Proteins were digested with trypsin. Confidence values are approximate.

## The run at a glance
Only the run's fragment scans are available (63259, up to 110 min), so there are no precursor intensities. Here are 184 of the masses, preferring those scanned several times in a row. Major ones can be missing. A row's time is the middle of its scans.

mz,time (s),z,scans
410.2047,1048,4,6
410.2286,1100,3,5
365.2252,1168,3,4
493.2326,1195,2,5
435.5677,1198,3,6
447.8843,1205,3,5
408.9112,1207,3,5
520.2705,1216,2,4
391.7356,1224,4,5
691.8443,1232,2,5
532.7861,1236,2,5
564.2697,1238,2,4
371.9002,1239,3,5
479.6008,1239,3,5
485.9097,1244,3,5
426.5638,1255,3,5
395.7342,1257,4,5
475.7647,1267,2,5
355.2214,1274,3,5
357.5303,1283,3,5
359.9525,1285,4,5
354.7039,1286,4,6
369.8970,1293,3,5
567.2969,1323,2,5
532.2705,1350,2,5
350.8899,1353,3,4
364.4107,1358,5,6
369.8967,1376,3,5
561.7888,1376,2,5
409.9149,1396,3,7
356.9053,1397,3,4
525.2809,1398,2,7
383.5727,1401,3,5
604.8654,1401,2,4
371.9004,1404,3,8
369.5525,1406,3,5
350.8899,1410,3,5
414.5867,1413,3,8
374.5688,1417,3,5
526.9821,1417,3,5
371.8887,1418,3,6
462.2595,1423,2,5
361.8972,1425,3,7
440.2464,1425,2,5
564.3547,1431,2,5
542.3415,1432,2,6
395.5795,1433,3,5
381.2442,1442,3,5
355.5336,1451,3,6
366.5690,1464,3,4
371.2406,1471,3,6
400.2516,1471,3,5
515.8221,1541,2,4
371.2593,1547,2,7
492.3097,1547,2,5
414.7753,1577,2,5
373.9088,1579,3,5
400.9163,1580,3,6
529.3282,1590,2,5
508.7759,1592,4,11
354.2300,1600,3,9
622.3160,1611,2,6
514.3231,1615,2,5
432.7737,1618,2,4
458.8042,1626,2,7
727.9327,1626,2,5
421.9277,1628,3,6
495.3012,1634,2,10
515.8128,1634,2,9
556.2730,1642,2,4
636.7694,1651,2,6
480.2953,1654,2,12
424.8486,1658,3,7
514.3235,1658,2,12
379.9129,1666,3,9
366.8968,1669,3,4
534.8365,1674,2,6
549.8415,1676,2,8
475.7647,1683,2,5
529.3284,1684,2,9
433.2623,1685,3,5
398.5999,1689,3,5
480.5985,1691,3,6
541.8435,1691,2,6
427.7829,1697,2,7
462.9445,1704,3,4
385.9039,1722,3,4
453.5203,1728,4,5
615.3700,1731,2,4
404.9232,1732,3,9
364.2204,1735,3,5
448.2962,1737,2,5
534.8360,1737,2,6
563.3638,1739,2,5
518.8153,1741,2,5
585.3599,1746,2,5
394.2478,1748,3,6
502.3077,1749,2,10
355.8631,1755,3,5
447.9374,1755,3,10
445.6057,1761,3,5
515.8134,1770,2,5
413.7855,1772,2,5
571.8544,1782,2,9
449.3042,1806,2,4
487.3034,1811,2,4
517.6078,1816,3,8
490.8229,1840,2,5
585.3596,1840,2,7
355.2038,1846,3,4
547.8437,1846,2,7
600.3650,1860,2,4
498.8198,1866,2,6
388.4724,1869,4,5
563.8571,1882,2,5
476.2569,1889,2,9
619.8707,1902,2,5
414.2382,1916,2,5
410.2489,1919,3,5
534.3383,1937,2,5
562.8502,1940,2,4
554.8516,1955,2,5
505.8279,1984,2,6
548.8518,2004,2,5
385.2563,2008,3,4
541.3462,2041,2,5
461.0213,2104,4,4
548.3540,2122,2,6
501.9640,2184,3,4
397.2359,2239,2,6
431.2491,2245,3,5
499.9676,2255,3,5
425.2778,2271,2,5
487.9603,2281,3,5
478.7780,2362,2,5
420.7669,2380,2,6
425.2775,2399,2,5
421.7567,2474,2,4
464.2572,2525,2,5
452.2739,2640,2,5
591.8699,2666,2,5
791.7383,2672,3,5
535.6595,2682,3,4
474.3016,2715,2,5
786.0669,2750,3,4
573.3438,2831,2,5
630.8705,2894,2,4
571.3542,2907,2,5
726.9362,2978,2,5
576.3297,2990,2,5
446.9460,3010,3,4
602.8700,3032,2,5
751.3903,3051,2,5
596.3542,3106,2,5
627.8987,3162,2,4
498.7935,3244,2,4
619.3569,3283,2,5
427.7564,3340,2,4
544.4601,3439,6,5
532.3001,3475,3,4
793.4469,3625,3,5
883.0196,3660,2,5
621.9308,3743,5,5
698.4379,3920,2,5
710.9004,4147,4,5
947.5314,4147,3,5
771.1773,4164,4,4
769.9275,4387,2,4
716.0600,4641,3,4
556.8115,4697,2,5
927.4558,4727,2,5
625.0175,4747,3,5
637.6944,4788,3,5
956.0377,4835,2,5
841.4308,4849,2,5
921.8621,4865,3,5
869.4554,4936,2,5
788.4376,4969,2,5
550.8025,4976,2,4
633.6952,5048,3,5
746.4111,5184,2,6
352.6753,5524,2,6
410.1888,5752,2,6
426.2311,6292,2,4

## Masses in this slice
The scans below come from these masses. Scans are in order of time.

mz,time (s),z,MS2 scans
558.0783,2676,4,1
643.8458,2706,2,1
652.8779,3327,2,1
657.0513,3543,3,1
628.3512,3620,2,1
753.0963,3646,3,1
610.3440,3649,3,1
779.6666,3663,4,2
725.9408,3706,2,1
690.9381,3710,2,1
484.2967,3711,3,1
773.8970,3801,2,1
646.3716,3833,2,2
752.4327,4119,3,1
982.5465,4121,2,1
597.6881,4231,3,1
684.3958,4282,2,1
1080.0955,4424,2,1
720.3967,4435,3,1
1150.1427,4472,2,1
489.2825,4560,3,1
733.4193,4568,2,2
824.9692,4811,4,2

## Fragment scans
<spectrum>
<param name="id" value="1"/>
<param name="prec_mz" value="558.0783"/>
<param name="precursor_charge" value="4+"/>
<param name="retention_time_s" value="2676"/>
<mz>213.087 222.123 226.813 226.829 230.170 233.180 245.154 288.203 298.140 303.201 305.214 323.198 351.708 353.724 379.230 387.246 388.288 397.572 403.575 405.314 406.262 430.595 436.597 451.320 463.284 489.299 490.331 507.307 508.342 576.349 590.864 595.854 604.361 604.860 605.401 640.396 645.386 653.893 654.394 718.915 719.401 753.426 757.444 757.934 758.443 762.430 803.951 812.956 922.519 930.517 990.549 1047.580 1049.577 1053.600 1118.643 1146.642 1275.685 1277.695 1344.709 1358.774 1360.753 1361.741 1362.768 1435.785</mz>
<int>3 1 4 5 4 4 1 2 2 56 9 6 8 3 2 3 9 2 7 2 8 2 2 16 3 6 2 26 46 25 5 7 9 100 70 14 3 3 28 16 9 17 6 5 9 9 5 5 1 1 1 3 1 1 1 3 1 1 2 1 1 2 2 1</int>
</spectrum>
What each peak is: int. PD = 213.087, y3++ = 303.201, whole tag = 305.214, y4++ = 353.724, b1 = 406.262, y1 = 451.320, b2-H2O = 489.299, y2-H2O = 490.331, b2 = 507.307, y2 = 508.342, b5++ = 576.349, b6-H2O++ = 595.854, b3 = 604.361, b6++ = 604.860, b7-H2O++ = 645.386, b7++ = 654.394, b8++ = 718.915, b9-H2O++ = 753.426, b9++ = 762.430, b10-H2O++ = 803.951, b10++ = 812.956, y6 = 922.519, int. PDK(+304.21)GVE = 930.517
Possible identities: {"(+304.21)-TTPDK(+304.21)GVESTPGK(+304.21)": "99%"}

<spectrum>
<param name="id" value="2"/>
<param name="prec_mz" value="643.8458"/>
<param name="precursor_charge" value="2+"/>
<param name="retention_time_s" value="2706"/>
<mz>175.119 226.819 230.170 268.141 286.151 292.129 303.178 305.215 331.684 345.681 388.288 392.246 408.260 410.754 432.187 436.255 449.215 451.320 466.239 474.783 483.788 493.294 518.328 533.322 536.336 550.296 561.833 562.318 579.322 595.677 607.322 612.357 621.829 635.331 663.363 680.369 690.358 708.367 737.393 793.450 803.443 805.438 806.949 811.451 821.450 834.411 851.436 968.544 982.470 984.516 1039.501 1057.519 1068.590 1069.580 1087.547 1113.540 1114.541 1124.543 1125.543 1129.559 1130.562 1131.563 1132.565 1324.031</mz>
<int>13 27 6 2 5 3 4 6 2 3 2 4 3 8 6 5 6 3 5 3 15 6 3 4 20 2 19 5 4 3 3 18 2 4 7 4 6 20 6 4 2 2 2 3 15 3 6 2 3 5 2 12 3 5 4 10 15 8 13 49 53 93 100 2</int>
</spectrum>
What each peak is: y1 = 175.119, y2-NH3 = 286.151, y2 = 303.178, whole tag = 305.215, y5-H2O++ = 331.684, a1 = 408.260, b1 = 436.255, y3-NH3 = 449.215, y3 = 466.239, b2 = 550.296, y4 = 579.322, b3 = 607.322, parent-NH3++ = 635.331, y5 = 680.369, b4-H2O = 690.358, b4 = 708.367, y6 = 737.393, a5 = 793.450, b5-H2O = 803.443, b5 = 821.450, y7-NH3 = 834.411, y7 = 851.436, b6 = 984.516
Possible identities: {"(+304.21)-MNGTIYQR": "99%"}

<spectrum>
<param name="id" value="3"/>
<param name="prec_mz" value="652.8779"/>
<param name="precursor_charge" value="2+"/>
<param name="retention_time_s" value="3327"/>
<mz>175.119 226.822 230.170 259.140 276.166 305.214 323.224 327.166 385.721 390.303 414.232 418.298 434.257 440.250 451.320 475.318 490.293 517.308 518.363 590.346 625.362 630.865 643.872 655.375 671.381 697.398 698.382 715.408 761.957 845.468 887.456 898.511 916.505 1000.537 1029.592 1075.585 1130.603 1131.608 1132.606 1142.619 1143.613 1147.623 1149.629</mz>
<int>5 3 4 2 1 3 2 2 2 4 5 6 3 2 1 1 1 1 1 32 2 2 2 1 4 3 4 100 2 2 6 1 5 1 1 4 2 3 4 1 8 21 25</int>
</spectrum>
What each peak is: y1 = 175.119, whole tag = 305.214, a1 = 390.303, b1 = 418.298, b2 = 475.318, b3 = 590.346, parent-H2O++ = 643.872, y6-H2O = 697.398, y6-NH3 = 698.382, y6 = 715.408, y8 = 887.456
Possible identities: {"(+304.21)-IGDQVVDVR": "75%"}

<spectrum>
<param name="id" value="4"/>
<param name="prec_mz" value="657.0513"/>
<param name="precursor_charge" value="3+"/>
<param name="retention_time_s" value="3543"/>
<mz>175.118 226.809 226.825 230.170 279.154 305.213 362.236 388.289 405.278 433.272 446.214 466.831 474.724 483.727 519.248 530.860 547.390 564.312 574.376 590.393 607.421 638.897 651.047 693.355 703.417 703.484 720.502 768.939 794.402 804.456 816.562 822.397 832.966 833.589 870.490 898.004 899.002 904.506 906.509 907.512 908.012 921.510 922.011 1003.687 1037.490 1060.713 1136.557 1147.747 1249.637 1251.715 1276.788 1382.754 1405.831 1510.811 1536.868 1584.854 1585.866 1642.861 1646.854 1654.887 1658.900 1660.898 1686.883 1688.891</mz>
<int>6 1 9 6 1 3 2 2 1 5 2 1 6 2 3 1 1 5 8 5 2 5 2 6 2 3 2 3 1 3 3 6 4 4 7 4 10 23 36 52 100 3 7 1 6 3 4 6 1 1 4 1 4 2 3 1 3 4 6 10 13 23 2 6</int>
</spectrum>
What each peak is: y1 = 175.118, whole tag = 305.213, b1 = 362.236, a2 = 405.278, b2 = 433.272, y5++ = 466.831, y7++ = 530.860, b3 = 564.312, y8++ = 574.376, y2-NH3 = 590.393, y2 = 607.421, y9++ = 638.897, parent-H2O+++ = 651.047, b4 = 693.355, y10++ = 703.417, y3-NH3 = 703.484, y3 = 720.502, y11++ = 768.939, a5 = 794.402, y12++ = 804.456, y4-NH3 = 816.562, b5 = 822.397, y4 = 833.589, y6 = 1003.687, b8 = 1037.490, y7 = 1060.713, b9 = 1136.557, y8 = 1147.747, b10 = 1249.637, y9 = 1276.788, y10 = 1405.831, y11 = 1536.868
Possible identities: {"(+304.21)-GAMEESGAVLIK(+304.21)R": "99%"}

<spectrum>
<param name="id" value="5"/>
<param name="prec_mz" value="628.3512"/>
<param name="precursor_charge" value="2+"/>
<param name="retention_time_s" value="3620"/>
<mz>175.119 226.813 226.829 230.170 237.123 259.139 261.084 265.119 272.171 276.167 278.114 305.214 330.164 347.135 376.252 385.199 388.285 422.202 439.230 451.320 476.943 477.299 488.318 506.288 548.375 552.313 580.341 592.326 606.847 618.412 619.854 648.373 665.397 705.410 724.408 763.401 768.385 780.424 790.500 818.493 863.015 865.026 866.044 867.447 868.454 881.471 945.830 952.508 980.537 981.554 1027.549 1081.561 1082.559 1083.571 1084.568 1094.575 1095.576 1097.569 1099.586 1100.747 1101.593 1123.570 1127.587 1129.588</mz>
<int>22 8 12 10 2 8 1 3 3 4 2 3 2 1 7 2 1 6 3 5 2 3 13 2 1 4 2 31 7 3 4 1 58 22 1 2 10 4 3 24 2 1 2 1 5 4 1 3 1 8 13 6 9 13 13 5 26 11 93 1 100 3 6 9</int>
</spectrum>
What each peak is: y1 = 175.119, y2-NH3 = 259.139, y2 = 276.167, whole tag = 305.214, y4 = 488.318, b2 = 506.288, b4 = 768.385, b5 = 867.447, b6 = 980.537
Possible identities: {"(+304.21)-SNFDVLTR": "65%"}

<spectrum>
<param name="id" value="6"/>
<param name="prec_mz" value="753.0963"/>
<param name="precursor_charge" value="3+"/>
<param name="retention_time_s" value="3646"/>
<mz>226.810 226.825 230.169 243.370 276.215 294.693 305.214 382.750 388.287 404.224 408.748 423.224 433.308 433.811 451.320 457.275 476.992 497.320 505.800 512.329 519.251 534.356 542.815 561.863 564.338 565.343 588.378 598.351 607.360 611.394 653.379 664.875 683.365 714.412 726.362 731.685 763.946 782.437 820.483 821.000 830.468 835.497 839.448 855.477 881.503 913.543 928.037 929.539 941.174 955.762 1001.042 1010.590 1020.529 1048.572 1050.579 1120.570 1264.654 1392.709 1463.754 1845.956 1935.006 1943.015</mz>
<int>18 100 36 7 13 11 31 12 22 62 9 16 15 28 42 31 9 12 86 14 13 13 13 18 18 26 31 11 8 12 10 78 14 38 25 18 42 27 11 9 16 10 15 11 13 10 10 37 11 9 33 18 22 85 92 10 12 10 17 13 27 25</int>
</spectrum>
What each peak is: whole tag = 305.214, y4 = 404.224, b4++ = 497.320, y5 = 519.251, b6-H2O++ = 598.351, b6++ = 607.360, b7++ = 664.875, b8++ = 714.412, b9++ = 763.946, b10++ = 820.483, y8 = 830.468, y9 = 929.539, y12 = 1264.654, y13 = 1392.709, y14 = 1463.754
Possible identities: {"(+304.21)-GK(+304.21)AQGYDVVIVDTAGR": "99%"}
Probable co-eluting peptide: (+304.21)-TYGGVVLNK(+304.21)EESDPPIDHK(+304.21) (4+, m/z 753.42): y1 = 451.320, y2 = 588.378, b4 = 683.365, b5 = 782.437, b6 = 881.503, y5 = 913.543, y6 = 1010.590

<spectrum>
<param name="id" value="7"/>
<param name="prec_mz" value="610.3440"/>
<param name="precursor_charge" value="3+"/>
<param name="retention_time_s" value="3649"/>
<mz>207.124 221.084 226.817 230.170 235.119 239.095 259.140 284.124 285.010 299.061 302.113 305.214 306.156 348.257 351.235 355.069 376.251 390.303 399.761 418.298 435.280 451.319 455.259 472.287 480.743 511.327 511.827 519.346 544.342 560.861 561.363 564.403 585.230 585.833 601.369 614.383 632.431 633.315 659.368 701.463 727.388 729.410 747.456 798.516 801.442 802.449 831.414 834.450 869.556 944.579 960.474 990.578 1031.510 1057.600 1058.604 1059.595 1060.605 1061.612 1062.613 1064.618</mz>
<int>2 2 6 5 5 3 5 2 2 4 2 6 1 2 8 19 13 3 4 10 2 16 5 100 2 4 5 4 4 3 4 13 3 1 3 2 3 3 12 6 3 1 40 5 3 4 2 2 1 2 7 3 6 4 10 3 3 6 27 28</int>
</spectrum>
What each peak is: int. PAD = 284.124, whole tag = 305.214, int. APH = 306.156, a1 = 348.257, y3++ = 351.235, b1 = 376.251, y4++ = 399.761, y5++ = 435.280, y1 = 451.319, b3 = 544.342, y2 = 564.403, int. PADWD = 585.230, y7++ = 585.833, b9++ = 633.315, b4 = 659.368, y3 = 701.463, y10++ = 727.388, y4 = 798.516, y5 = 869.556, b6 = 960.474, b7 = 1031.510
Possible identities: {"(+304.21)-APADWDAPHIK(+304.21)": "99%"}
Probable co-eluting peptide: (+304.21)-ITIDPVTR (2+, m/z 609.87): y4 = 472.287, b2 = 519.346, b3 = 632.431, b4 = 747.456, y7 = 801.442

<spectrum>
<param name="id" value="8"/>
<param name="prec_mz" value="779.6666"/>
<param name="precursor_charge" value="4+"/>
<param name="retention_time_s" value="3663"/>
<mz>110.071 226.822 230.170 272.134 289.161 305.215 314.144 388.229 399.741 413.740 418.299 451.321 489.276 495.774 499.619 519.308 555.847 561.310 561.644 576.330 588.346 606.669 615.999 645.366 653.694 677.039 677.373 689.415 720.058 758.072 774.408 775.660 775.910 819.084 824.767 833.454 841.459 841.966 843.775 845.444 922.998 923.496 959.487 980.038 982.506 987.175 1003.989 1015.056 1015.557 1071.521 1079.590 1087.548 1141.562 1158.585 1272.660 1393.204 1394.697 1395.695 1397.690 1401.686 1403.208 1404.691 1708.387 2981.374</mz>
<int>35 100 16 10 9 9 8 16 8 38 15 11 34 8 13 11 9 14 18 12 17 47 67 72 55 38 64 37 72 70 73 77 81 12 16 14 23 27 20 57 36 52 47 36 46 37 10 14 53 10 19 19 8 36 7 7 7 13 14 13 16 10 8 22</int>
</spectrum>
What each peak is: y2-NH3 = 272.134, y2 = 289.161, whole tag = 305.215, int. AQN = 314.144, y3 = 388.229, b1 = 418.299, y4 = 489.276, b7+++ = 499.619, b4++ = 555.847, b9+++ = 561.310, b9+++ iso1 = 561.644, y5 = 588.346, y6 = 645.366, b12+++ = 677.039, int. K(+304.21)ED = 677.373, y7 = 774.408, b9++ = 841.459, b9++ iso1 = 841.966, y8 = 845.444, b10++ = 922.998, b10++ iso1 = 923.496, y9 = 959.487, b12++ = 1015.056, y10 = 1087.548, y11-NH3 = 1141.562, y11 = 1158.585
Possible identities: {"(+304.21)-LMK(+304.21)EDRDANYIAQNAEGVTVNR": "99%"}

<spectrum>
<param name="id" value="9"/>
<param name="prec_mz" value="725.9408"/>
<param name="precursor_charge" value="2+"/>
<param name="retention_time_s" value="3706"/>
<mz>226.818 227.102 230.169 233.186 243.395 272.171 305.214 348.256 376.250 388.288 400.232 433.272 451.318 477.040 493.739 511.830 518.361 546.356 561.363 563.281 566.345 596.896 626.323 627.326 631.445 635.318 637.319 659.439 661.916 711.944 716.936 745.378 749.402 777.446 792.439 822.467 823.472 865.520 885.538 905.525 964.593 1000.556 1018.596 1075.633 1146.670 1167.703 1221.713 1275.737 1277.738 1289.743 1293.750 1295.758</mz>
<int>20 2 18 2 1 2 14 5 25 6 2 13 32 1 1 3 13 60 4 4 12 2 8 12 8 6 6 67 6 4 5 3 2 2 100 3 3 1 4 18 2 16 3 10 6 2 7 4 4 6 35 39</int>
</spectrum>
What each peak is: int. PE = 227.102, whole tag = 305.214, a1 = 348.256, b1 = 376.250, b2 = 433.272, y1 = 451.318, a3 = 518.361, b3 = 546.356, y2 = 566.345, a4 = 631.445, b4 = 659.439, parent-H2O++ = 716.936, y4 = 792.439, b6 = 885.538, y5 = 905.525, b7 = 1000.556, y7 = 1075.633
Possible identities: {"(+304.21)-AGLLPEDK(+304.21)": "99%"}

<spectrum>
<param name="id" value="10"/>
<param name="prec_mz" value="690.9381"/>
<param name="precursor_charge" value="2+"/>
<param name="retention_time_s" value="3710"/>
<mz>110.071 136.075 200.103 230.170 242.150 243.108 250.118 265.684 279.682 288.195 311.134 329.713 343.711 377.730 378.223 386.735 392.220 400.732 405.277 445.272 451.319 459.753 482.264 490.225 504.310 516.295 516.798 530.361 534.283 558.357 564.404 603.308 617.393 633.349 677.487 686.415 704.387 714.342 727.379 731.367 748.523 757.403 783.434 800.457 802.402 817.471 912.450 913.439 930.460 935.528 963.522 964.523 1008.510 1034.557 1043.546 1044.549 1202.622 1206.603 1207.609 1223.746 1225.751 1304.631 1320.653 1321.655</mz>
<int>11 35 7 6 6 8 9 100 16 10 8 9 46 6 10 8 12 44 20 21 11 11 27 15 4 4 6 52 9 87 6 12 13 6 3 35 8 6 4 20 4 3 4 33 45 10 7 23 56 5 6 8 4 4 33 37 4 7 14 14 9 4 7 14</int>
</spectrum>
What each peak is: y1 = 451.319, b2 = 534.283, y2 = 564.404, b3 = 633.349, y3 = 677.487, b4 = 704.387, y4 = 748.523, b5 = 817.471
Possible identities: {"(+304.21)-NDVALIK(+304.21)": "90%"}

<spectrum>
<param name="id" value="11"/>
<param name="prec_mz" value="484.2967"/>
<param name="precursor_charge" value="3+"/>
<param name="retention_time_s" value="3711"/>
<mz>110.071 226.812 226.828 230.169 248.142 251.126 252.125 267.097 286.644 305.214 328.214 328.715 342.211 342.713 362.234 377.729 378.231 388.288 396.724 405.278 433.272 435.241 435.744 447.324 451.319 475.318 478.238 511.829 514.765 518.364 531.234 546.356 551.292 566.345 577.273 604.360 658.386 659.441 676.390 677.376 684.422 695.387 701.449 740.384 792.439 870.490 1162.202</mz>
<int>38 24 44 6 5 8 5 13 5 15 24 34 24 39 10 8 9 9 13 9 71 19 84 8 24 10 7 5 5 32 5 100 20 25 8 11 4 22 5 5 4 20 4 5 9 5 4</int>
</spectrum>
Same neutral mass as scan 9, at another charge and at about the same time. Recurring here: that scan's b2, b3, b4, y1, y2 and y4.
What each peak is: whole tag = 305.214, y4++ = 396.724, a2 = 405.278, b2 = 433.272, y1 = 451.319, a3 = 518.364, b3 = 546.356, y2 = 566.345, b4 = 659.441, y3-H2O = 677.376, y3 = 695.387, y4 = 792.439
Possible identities: {"(+304.21)-AGLLPEDK(+304.21)": "98%"}

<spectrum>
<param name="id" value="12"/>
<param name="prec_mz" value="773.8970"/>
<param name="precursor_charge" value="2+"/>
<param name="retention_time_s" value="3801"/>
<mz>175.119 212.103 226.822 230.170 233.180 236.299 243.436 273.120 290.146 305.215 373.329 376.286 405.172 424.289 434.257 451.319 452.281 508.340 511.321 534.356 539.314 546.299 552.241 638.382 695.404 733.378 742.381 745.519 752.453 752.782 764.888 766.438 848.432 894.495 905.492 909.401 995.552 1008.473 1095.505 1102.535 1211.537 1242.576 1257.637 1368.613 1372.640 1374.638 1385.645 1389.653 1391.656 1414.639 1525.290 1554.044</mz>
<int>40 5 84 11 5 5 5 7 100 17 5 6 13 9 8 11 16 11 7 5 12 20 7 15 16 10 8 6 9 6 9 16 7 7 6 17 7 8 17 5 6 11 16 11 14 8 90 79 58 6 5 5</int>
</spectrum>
What each peak is: y1 = 175.119, y2-NH3 = 273.120, y2 = 290.146, whole tag = 305.215, y3 = 405.172, a1 = 424.289, b1 = 452.281, a2 = 511.321, b2 = 539.314, y4 = 552.241, b3 = 638.382, b4 = 695.404, parent-H2O++ = 764.888, b5 = 766.438, b6 = 894.495, y8 = 909.401, b7 = 995.552, y9 = 1008.473, y10 = 1095.505, b9 = 1257.637
Possible identities: {"(+304.21)-FSVGAQTFDDR": "99%"}

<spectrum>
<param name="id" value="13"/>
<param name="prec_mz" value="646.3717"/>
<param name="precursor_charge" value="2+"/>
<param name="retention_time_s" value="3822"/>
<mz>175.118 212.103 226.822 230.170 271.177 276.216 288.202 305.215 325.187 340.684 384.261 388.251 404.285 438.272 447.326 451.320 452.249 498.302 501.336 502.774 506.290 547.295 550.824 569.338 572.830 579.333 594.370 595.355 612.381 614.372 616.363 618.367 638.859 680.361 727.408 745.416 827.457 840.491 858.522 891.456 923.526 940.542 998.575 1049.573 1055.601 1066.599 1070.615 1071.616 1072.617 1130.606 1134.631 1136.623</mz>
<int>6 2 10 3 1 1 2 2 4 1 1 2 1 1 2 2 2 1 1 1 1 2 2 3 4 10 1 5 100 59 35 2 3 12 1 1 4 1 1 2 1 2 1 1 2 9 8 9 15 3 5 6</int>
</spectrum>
What each peak is: y1 = 175.118, y2-NH3 = 271.177, y2 = 288.202, whole tag = 305.215, int. PNL = 325.187, y3-NH3 = 384.261, int. PNLL = 438.272, b1 = 452.249, y4-NH3 = 498.302, b2-CH4SO = 501.336, y5-NH3 = 595.355, y5 = 612.381, parent-CH4SO++ = 614.372, b3-CH4SO = 616.363, b3 = 680.361, y6 = 727.408, b5-CH4SO = 827.457, y7 = 840.491, b5 = 891.456, b6-CH4SO = 940.542
Possible identities: {"(+304.21)-M(+15.99)LDPNLLR": "99%"}

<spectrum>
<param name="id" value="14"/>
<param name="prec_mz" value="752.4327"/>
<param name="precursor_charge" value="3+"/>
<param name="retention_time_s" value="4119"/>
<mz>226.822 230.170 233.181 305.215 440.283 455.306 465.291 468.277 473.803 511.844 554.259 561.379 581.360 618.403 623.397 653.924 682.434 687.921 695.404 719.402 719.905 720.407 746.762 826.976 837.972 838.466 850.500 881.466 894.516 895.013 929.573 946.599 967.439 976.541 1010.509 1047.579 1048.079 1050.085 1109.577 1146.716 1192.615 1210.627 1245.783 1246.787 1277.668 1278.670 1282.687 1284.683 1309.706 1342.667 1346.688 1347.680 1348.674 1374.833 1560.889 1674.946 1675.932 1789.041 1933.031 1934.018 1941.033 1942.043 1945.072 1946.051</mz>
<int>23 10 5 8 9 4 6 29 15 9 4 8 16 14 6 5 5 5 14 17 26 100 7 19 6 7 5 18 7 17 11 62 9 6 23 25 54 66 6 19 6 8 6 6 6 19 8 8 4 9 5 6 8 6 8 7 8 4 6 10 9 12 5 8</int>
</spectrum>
What each peak is: whole tag = 305.215, a1 = 440.283, y5-NH3++ = 465.291, b1 = 468.277, y5++ = 473.803, b2 = 581.360, y8++ = 623.397, y9++ = 687.921, b3 = 695.404, parent-NH3+++ = 746.762, y12++ = 837.972, b5 = 881.466, y13++ = 894.516, y5-NH3 = 929.573, y5 = 946.599, b6 = 1010.509, b7 = 1109.577, y7 = 1146.716, b8-H2O = 1192.615, b8 = 1210.627, y8 = 1245.783, y8 iso1 = 1246.787, b9 = 1309.706, y9 = 1374.833, y11 = 1560.889, y12 = 1674.946
Possible identities: {"(+304.21)-YLNGEEVTVPELK(+304.21)R": "99%"}

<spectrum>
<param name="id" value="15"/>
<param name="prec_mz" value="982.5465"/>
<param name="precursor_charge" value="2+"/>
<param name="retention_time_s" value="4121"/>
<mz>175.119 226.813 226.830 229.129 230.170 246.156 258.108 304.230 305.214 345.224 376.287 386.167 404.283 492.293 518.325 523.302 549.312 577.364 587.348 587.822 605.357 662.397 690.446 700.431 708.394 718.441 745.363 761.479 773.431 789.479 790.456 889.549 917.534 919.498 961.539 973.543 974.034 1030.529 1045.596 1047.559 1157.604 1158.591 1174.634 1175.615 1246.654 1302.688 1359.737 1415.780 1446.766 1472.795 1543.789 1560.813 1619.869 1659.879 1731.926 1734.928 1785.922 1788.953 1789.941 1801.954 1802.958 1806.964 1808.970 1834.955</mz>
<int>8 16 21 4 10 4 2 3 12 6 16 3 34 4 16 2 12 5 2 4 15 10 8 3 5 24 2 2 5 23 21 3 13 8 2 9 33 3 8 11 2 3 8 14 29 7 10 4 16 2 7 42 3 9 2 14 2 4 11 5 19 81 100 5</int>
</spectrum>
What each peak is: y1 = 175.119, y2-NH3 = 229.129, y2 = 246.156, int. QE = 258.108, whole tag = 305.214, y3 = 345.224, a1 = 376.287, int. QQE = 386.167, b1 = 404.283, y4 = 492.293, b2 = 518.325, y5 = 549.312, a3 = 577.364, b3-H2O = 587.348, b3 = 605.357, y6 = 662.397, a4 = 690.446, b4-H2O = 700.431, b4 = 718.441, a5 = 761.479, y7-NH3 = 773.431, b5 = 789.479, y7 = 790.456, b6 = 917.534, y8 = 919.498, parent-H2O++ = 973.543, parent-NH3++ = 974.034, y9-NH3 = 1030.529, b7 = 1045.596, y9 = 1047.559, b8-NH3 = 1157.604, y10-NH3 = 1158.591, b8 = 1174.634, y10 = 1175.615, y11 = 1246.654, b9 = 1302.688, y12 = 1359.737, b10 = 1415.780, y13 = 1446.766, b11 = 1472.795, y14-NH3 = 1543.789, y14 = 1560.813, b12 = 1619.869
Possible identities: {"(+304.21)-VNSLAQQEQLGFVAR": "99%"}

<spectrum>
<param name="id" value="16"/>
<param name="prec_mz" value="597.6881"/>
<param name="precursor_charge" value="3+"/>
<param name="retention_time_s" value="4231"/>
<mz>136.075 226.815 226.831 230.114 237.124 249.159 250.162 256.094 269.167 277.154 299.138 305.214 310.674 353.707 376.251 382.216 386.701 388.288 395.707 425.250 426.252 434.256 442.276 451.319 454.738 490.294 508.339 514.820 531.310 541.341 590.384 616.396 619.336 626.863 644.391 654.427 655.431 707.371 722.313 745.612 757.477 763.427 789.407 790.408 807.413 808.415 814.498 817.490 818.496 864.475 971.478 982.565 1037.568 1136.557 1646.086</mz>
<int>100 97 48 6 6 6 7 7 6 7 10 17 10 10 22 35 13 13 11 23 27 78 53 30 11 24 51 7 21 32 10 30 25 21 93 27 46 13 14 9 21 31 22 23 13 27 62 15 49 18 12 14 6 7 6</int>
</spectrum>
What each peak is: int. GTN(-17.03) = 256.094, whole tag = 305.214, y4++ = 353.707, y5++ = 382.216, b1 = 434.256, y1 = 451.319, y2 = 508.339, b2 = 531.310, a3 = 616.396, b3 = 644.391, b4 = 757.477, y5 = 763.427, b5 = 814.498, y6 = 864.475
Possible identities: {"(+304.21)-EPIIGLTGTN(-17.03)GK(+304.21)": "70%"}

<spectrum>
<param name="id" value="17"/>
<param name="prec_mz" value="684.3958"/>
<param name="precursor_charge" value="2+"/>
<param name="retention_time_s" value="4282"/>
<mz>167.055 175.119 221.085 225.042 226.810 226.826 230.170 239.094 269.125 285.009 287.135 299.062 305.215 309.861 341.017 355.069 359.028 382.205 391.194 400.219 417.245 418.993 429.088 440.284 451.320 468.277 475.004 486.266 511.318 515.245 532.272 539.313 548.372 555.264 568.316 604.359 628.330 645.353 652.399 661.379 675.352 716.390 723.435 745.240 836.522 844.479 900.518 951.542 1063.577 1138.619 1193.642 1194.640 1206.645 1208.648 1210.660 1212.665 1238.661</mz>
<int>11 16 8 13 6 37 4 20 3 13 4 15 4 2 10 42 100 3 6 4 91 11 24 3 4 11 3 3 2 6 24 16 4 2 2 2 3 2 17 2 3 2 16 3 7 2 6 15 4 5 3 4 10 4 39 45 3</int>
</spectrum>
What each peak is: y1 = 175.119, y2-NH3 = 287.135, whole tag = 305.215, y3-NH3 = 400.219, y3 = 417.245, a1 = 440.284, b1 = 468.277, a2 = 511.318, y4-NH3 = 515.245, y4 = 532.272, b2 = 539.313, y5-NH3 = 628.330, y5 = 645.353, b3 = 652.399, y6 = 716.390, b4 = 723.435, b5 = 836.522, y8 = 900.518, b6 = 951.542
Possible identities: {"(+304.21)-YAIALN(+0.98)LER": "99%"}

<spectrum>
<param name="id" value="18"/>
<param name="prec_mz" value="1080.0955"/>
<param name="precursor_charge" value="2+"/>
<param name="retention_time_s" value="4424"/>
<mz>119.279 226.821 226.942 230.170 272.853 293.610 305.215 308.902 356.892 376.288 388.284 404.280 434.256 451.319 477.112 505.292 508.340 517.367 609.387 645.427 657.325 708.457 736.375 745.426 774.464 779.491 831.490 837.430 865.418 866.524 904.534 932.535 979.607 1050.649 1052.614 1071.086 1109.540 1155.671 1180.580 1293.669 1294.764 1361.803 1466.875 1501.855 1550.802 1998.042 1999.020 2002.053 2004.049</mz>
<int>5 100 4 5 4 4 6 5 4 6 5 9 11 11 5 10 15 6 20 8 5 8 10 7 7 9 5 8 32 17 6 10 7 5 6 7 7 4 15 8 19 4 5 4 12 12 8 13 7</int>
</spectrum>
What each peak is: whole tag = 305.215, b1 = 434.256, y1 = 451.319, b2 = 505.292, y2 = 508.340, y3 = 609.387, y4 = 708.457, b5 = 736.375, y5 = 779.491, a6 = 837.430, b6 = 865.418, y6 = 866.524, y7 = 979.607, y8 = 1050.649, parent-H2O++ = 1071.086, b8 = 1109.540, b9 = 1180.580, b10 = 1293.669, y10 = 1294.764, b13 = 1550.802
Possible identities: {"(+304.21)-EASGSEPFAISAVTGK(+304.21)": "99%"}

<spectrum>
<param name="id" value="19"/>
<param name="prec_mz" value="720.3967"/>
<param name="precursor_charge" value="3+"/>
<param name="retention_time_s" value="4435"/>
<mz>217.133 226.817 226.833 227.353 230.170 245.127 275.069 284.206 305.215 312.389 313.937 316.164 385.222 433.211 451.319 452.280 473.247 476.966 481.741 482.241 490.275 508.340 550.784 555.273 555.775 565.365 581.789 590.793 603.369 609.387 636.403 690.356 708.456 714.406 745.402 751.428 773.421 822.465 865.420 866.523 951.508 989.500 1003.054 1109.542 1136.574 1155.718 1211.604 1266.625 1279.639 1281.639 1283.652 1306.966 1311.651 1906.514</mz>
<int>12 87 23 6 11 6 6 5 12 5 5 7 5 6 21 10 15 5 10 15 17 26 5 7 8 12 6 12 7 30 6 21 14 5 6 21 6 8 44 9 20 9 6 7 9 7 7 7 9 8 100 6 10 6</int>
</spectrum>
The same neutral mass as scan 18, at another charge and at about the same time. The peaks in common include that scan's b6, b8, y1, y2, y3, y4 and y6.
What each peak is: whole tag = 305.215, int. PFA = 316.164, y1 = 451.319, y2 = 508.340, y3 = 609.387, y4 = 708.456, b6 = 865.420, y6 = 866.523, b8 = 1109.542
Possible identities: {"(+304.21)-EASGSEPFAISAVTGK(+304.21)": "90%"}

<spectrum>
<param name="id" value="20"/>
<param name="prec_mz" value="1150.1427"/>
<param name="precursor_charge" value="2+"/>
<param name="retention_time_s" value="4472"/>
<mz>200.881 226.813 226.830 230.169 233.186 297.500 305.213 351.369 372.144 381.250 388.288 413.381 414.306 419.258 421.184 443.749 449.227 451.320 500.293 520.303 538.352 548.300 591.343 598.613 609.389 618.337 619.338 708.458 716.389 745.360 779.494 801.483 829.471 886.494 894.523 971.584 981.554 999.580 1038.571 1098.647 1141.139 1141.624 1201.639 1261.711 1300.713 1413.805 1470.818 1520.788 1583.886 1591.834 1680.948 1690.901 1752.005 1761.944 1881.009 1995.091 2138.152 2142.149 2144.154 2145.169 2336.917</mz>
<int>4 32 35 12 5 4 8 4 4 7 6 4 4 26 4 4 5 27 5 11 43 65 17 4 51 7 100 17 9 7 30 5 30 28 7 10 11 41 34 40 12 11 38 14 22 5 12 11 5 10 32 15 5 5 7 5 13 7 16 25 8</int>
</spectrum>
What each peak is: whole tag = 305.213, int. PLGI = 381.250, b1 = 419.258, y1 = 451.320, a2 = 520.303, y2 = 538.352, b2 = 548.300, a3 = 591.343, y3 = 609.389, b3 = 619.338, y4 = 708.458, b4 = 716.389, y5 = 779.494, a5 = 801.483, b5 = 829.471, b6 = 886.494, y6 = 894.523, a7 = 971.584, y7 = 981.554, b7 = 999.580, y8 = 1038.571, b8 = 1098.647, parent-H2O++ = 1141.139, parent-NH3++ = 1141.624, y9 = 1201.639, b9 = 1261.711, y10 = 1300.713, y11 = 1413.805, y12 = 1470.818, b12 = 1520.788, y13 = 1583.886, b13 = 1591.834, y14 = 1680.948, b14 = 1690.901, y15 = 1752.005, b15 = 1761.944
Possible identities: {"(+304.21)-NEAPLGIVYGSDAVASK(+304.21)": "99%"}

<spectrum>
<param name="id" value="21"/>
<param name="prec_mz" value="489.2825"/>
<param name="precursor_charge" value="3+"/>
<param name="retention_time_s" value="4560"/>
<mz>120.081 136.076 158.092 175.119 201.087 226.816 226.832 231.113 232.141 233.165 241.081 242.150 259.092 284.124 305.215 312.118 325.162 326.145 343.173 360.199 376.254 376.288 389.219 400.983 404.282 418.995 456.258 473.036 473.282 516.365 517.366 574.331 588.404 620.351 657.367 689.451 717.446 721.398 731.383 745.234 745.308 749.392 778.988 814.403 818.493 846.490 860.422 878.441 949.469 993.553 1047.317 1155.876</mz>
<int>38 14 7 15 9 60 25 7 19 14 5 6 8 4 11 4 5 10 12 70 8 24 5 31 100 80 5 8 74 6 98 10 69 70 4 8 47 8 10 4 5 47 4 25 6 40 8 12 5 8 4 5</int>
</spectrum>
What each peak is: imm(F) = 120.081, y1-NH3 = 158.092, y1 = 175.119, int. AE = 201.087, y2 = 232.141, int. EE-H2O = 241.081, int. IQ = 242.150, int. EE = 259.092, whole tag = 305.215, y3-NH3 = 343.173, y3 = 360.199, a1 = 376.288, int. FIQ = 389.219, b1 = 404.282, y4-NH3 = 456.258, y4 = 473.282, b2 = 517.366, b3 = 588.404, y5 = 620.351, a4 = 689.451, b4 = 717.446, y6-H2O = 731.383, y6 = 749.392, a5 = 818.493, b5 = 846.490, y7-H2O = 860.422, y7 = 878.441, y8 = 949.469, b6 = 993.553
Possible identities: {"(+304.21)-VLAEEFIQGR": "99%"}

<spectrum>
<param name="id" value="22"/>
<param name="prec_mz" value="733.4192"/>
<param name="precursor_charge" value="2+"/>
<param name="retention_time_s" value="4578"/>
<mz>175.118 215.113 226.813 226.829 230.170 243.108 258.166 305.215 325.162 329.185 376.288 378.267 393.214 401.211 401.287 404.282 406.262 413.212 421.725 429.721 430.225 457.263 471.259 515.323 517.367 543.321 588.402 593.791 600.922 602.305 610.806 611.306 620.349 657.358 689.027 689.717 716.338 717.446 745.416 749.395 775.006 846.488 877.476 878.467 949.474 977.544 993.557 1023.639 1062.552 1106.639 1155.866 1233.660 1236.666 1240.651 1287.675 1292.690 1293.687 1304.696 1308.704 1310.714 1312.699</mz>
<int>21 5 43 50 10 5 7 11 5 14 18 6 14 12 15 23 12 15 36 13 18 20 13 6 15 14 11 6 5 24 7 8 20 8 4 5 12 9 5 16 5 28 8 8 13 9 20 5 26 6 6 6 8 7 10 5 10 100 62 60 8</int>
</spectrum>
The same neutral mass as scan 21, at another charge and at about the same time. Shared peaks include that scan's b3, b4, b5, b6, y1, y5, y6 and y8.
What each peak is: y1 = 175.118, y2-NH3 = 215.113, whole tag = 305.215, a1 = 376.288, b1 = 404.282, b2 = 517.367, b3 = 588.402, y5 = 620.349, b4 = 717.446, y6 = 749.395, b5 = 846.488, y8 = 949.474, b6 = 993.557, y9 = 1062.552, b7 = 1106.639
Possible identities: {"(+304.21)-VLAEEFIQGR": "99%"}

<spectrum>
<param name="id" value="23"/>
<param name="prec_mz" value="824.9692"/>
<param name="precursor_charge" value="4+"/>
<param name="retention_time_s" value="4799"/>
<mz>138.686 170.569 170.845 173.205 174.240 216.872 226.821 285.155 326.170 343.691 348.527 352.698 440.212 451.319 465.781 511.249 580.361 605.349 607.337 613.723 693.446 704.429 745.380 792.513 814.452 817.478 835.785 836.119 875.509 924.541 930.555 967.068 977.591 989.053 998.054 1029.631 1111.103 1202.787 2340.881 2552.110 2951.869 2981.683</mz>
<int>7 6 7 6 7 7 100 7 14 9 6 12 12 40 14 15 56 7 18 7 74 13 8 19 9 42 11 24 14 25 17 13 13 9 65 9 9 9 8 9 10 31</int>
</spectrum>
What each peak is: int. VNA = 285.155, int. PEV = 326.170, int. PEVN = 440.212, y1 = 451.319, int. PEVNA = 511.249, y2 = 580.361, b3 = 607.337, y3 = 693.446, int. VDGK(+304.21) = 704.429, y4 = 792.513, b5 = 817.478, b12++ = 924.541, b6 = 930.555, y6 = 977.591, b13-H2O++ = 989.053, b13++ = 998.054, b7 = 1029.631, b15++ = 1111.103
Possible identities: {"(+304.21)-SNTPILVDGK(+304.21)DVM(+15.99)PEVNAVLEK(+304.21)": "50%", "(+304.21)-SNTPIIVDGK(+304.21)DVM(+15.99)PEVNAVLEK(+304.21)": "50%"}

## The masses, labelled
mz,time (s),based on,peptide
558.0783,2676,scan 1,(+304.21)-TTPDK(+304.21)GVESTPGK(+304.21)
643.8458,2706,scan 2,(+304.21)-MNGTIYQR
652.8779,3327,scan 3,(+304.21)-IGDQVVDVR (uncertain)
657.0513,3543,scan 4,(+304.21)-GAMEESGAVLIK(+304.21)R
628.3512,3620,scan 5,(+304.21)-SNFDVLTR (uncertain)
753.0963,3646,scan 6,(+304.21)-GK(+304.21)AQGYDVVIVDTAGR
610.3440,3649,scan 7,(+304.21)-APADWDAPHIK(+304.21)
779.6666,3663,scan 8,(+304.21)-LMK(+304.21)EDRDANYIAQNAEGVTVNR
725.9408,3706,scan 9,(+304.21)-AGLLPEDK(+304.21)
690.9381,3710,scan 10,(+304.21)-NDVALIK(+304.21)
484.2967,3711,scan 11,(+304.21)-AGLLPEDK(+304.21)
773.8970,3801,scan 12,(+304.21)-FSVGAQTFDDR
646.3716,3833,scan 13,(+304.21)-M(+15.99)LDPNLLR
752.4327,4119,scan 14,(+304.21)-YLNGEEVTVPELK(+304.21)R
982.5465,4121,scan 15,(+304.21)-VNSLAQQEQLGFVAR
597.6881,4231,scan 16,(+304.21)-EPIIGLTGTN(-17.03)GK(+304.21) (uncertain)
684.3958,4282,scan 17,(+304.21)-YAIALN(+0.98)LER
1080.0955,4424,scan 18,(+304.21)-EASGSEPFAISAVTGK(+304.21)
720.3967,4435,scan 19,(+304.21)-EASGSEPFAISAVTGK(+304.21)
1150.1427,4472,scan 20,(+304.21)-NEAPLGIVYGSDAVASK(+304.21)
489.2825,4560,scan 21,(+304.21)-VLAEEFIQGR
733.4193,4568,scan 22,(+304.21)-VLAEEFIQGR
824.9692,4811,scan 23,(+304.21)-SNTPILVDGK(+304.21)DVM(+15.99)PEVNAVLEK(+304.21) (I or L uncertain)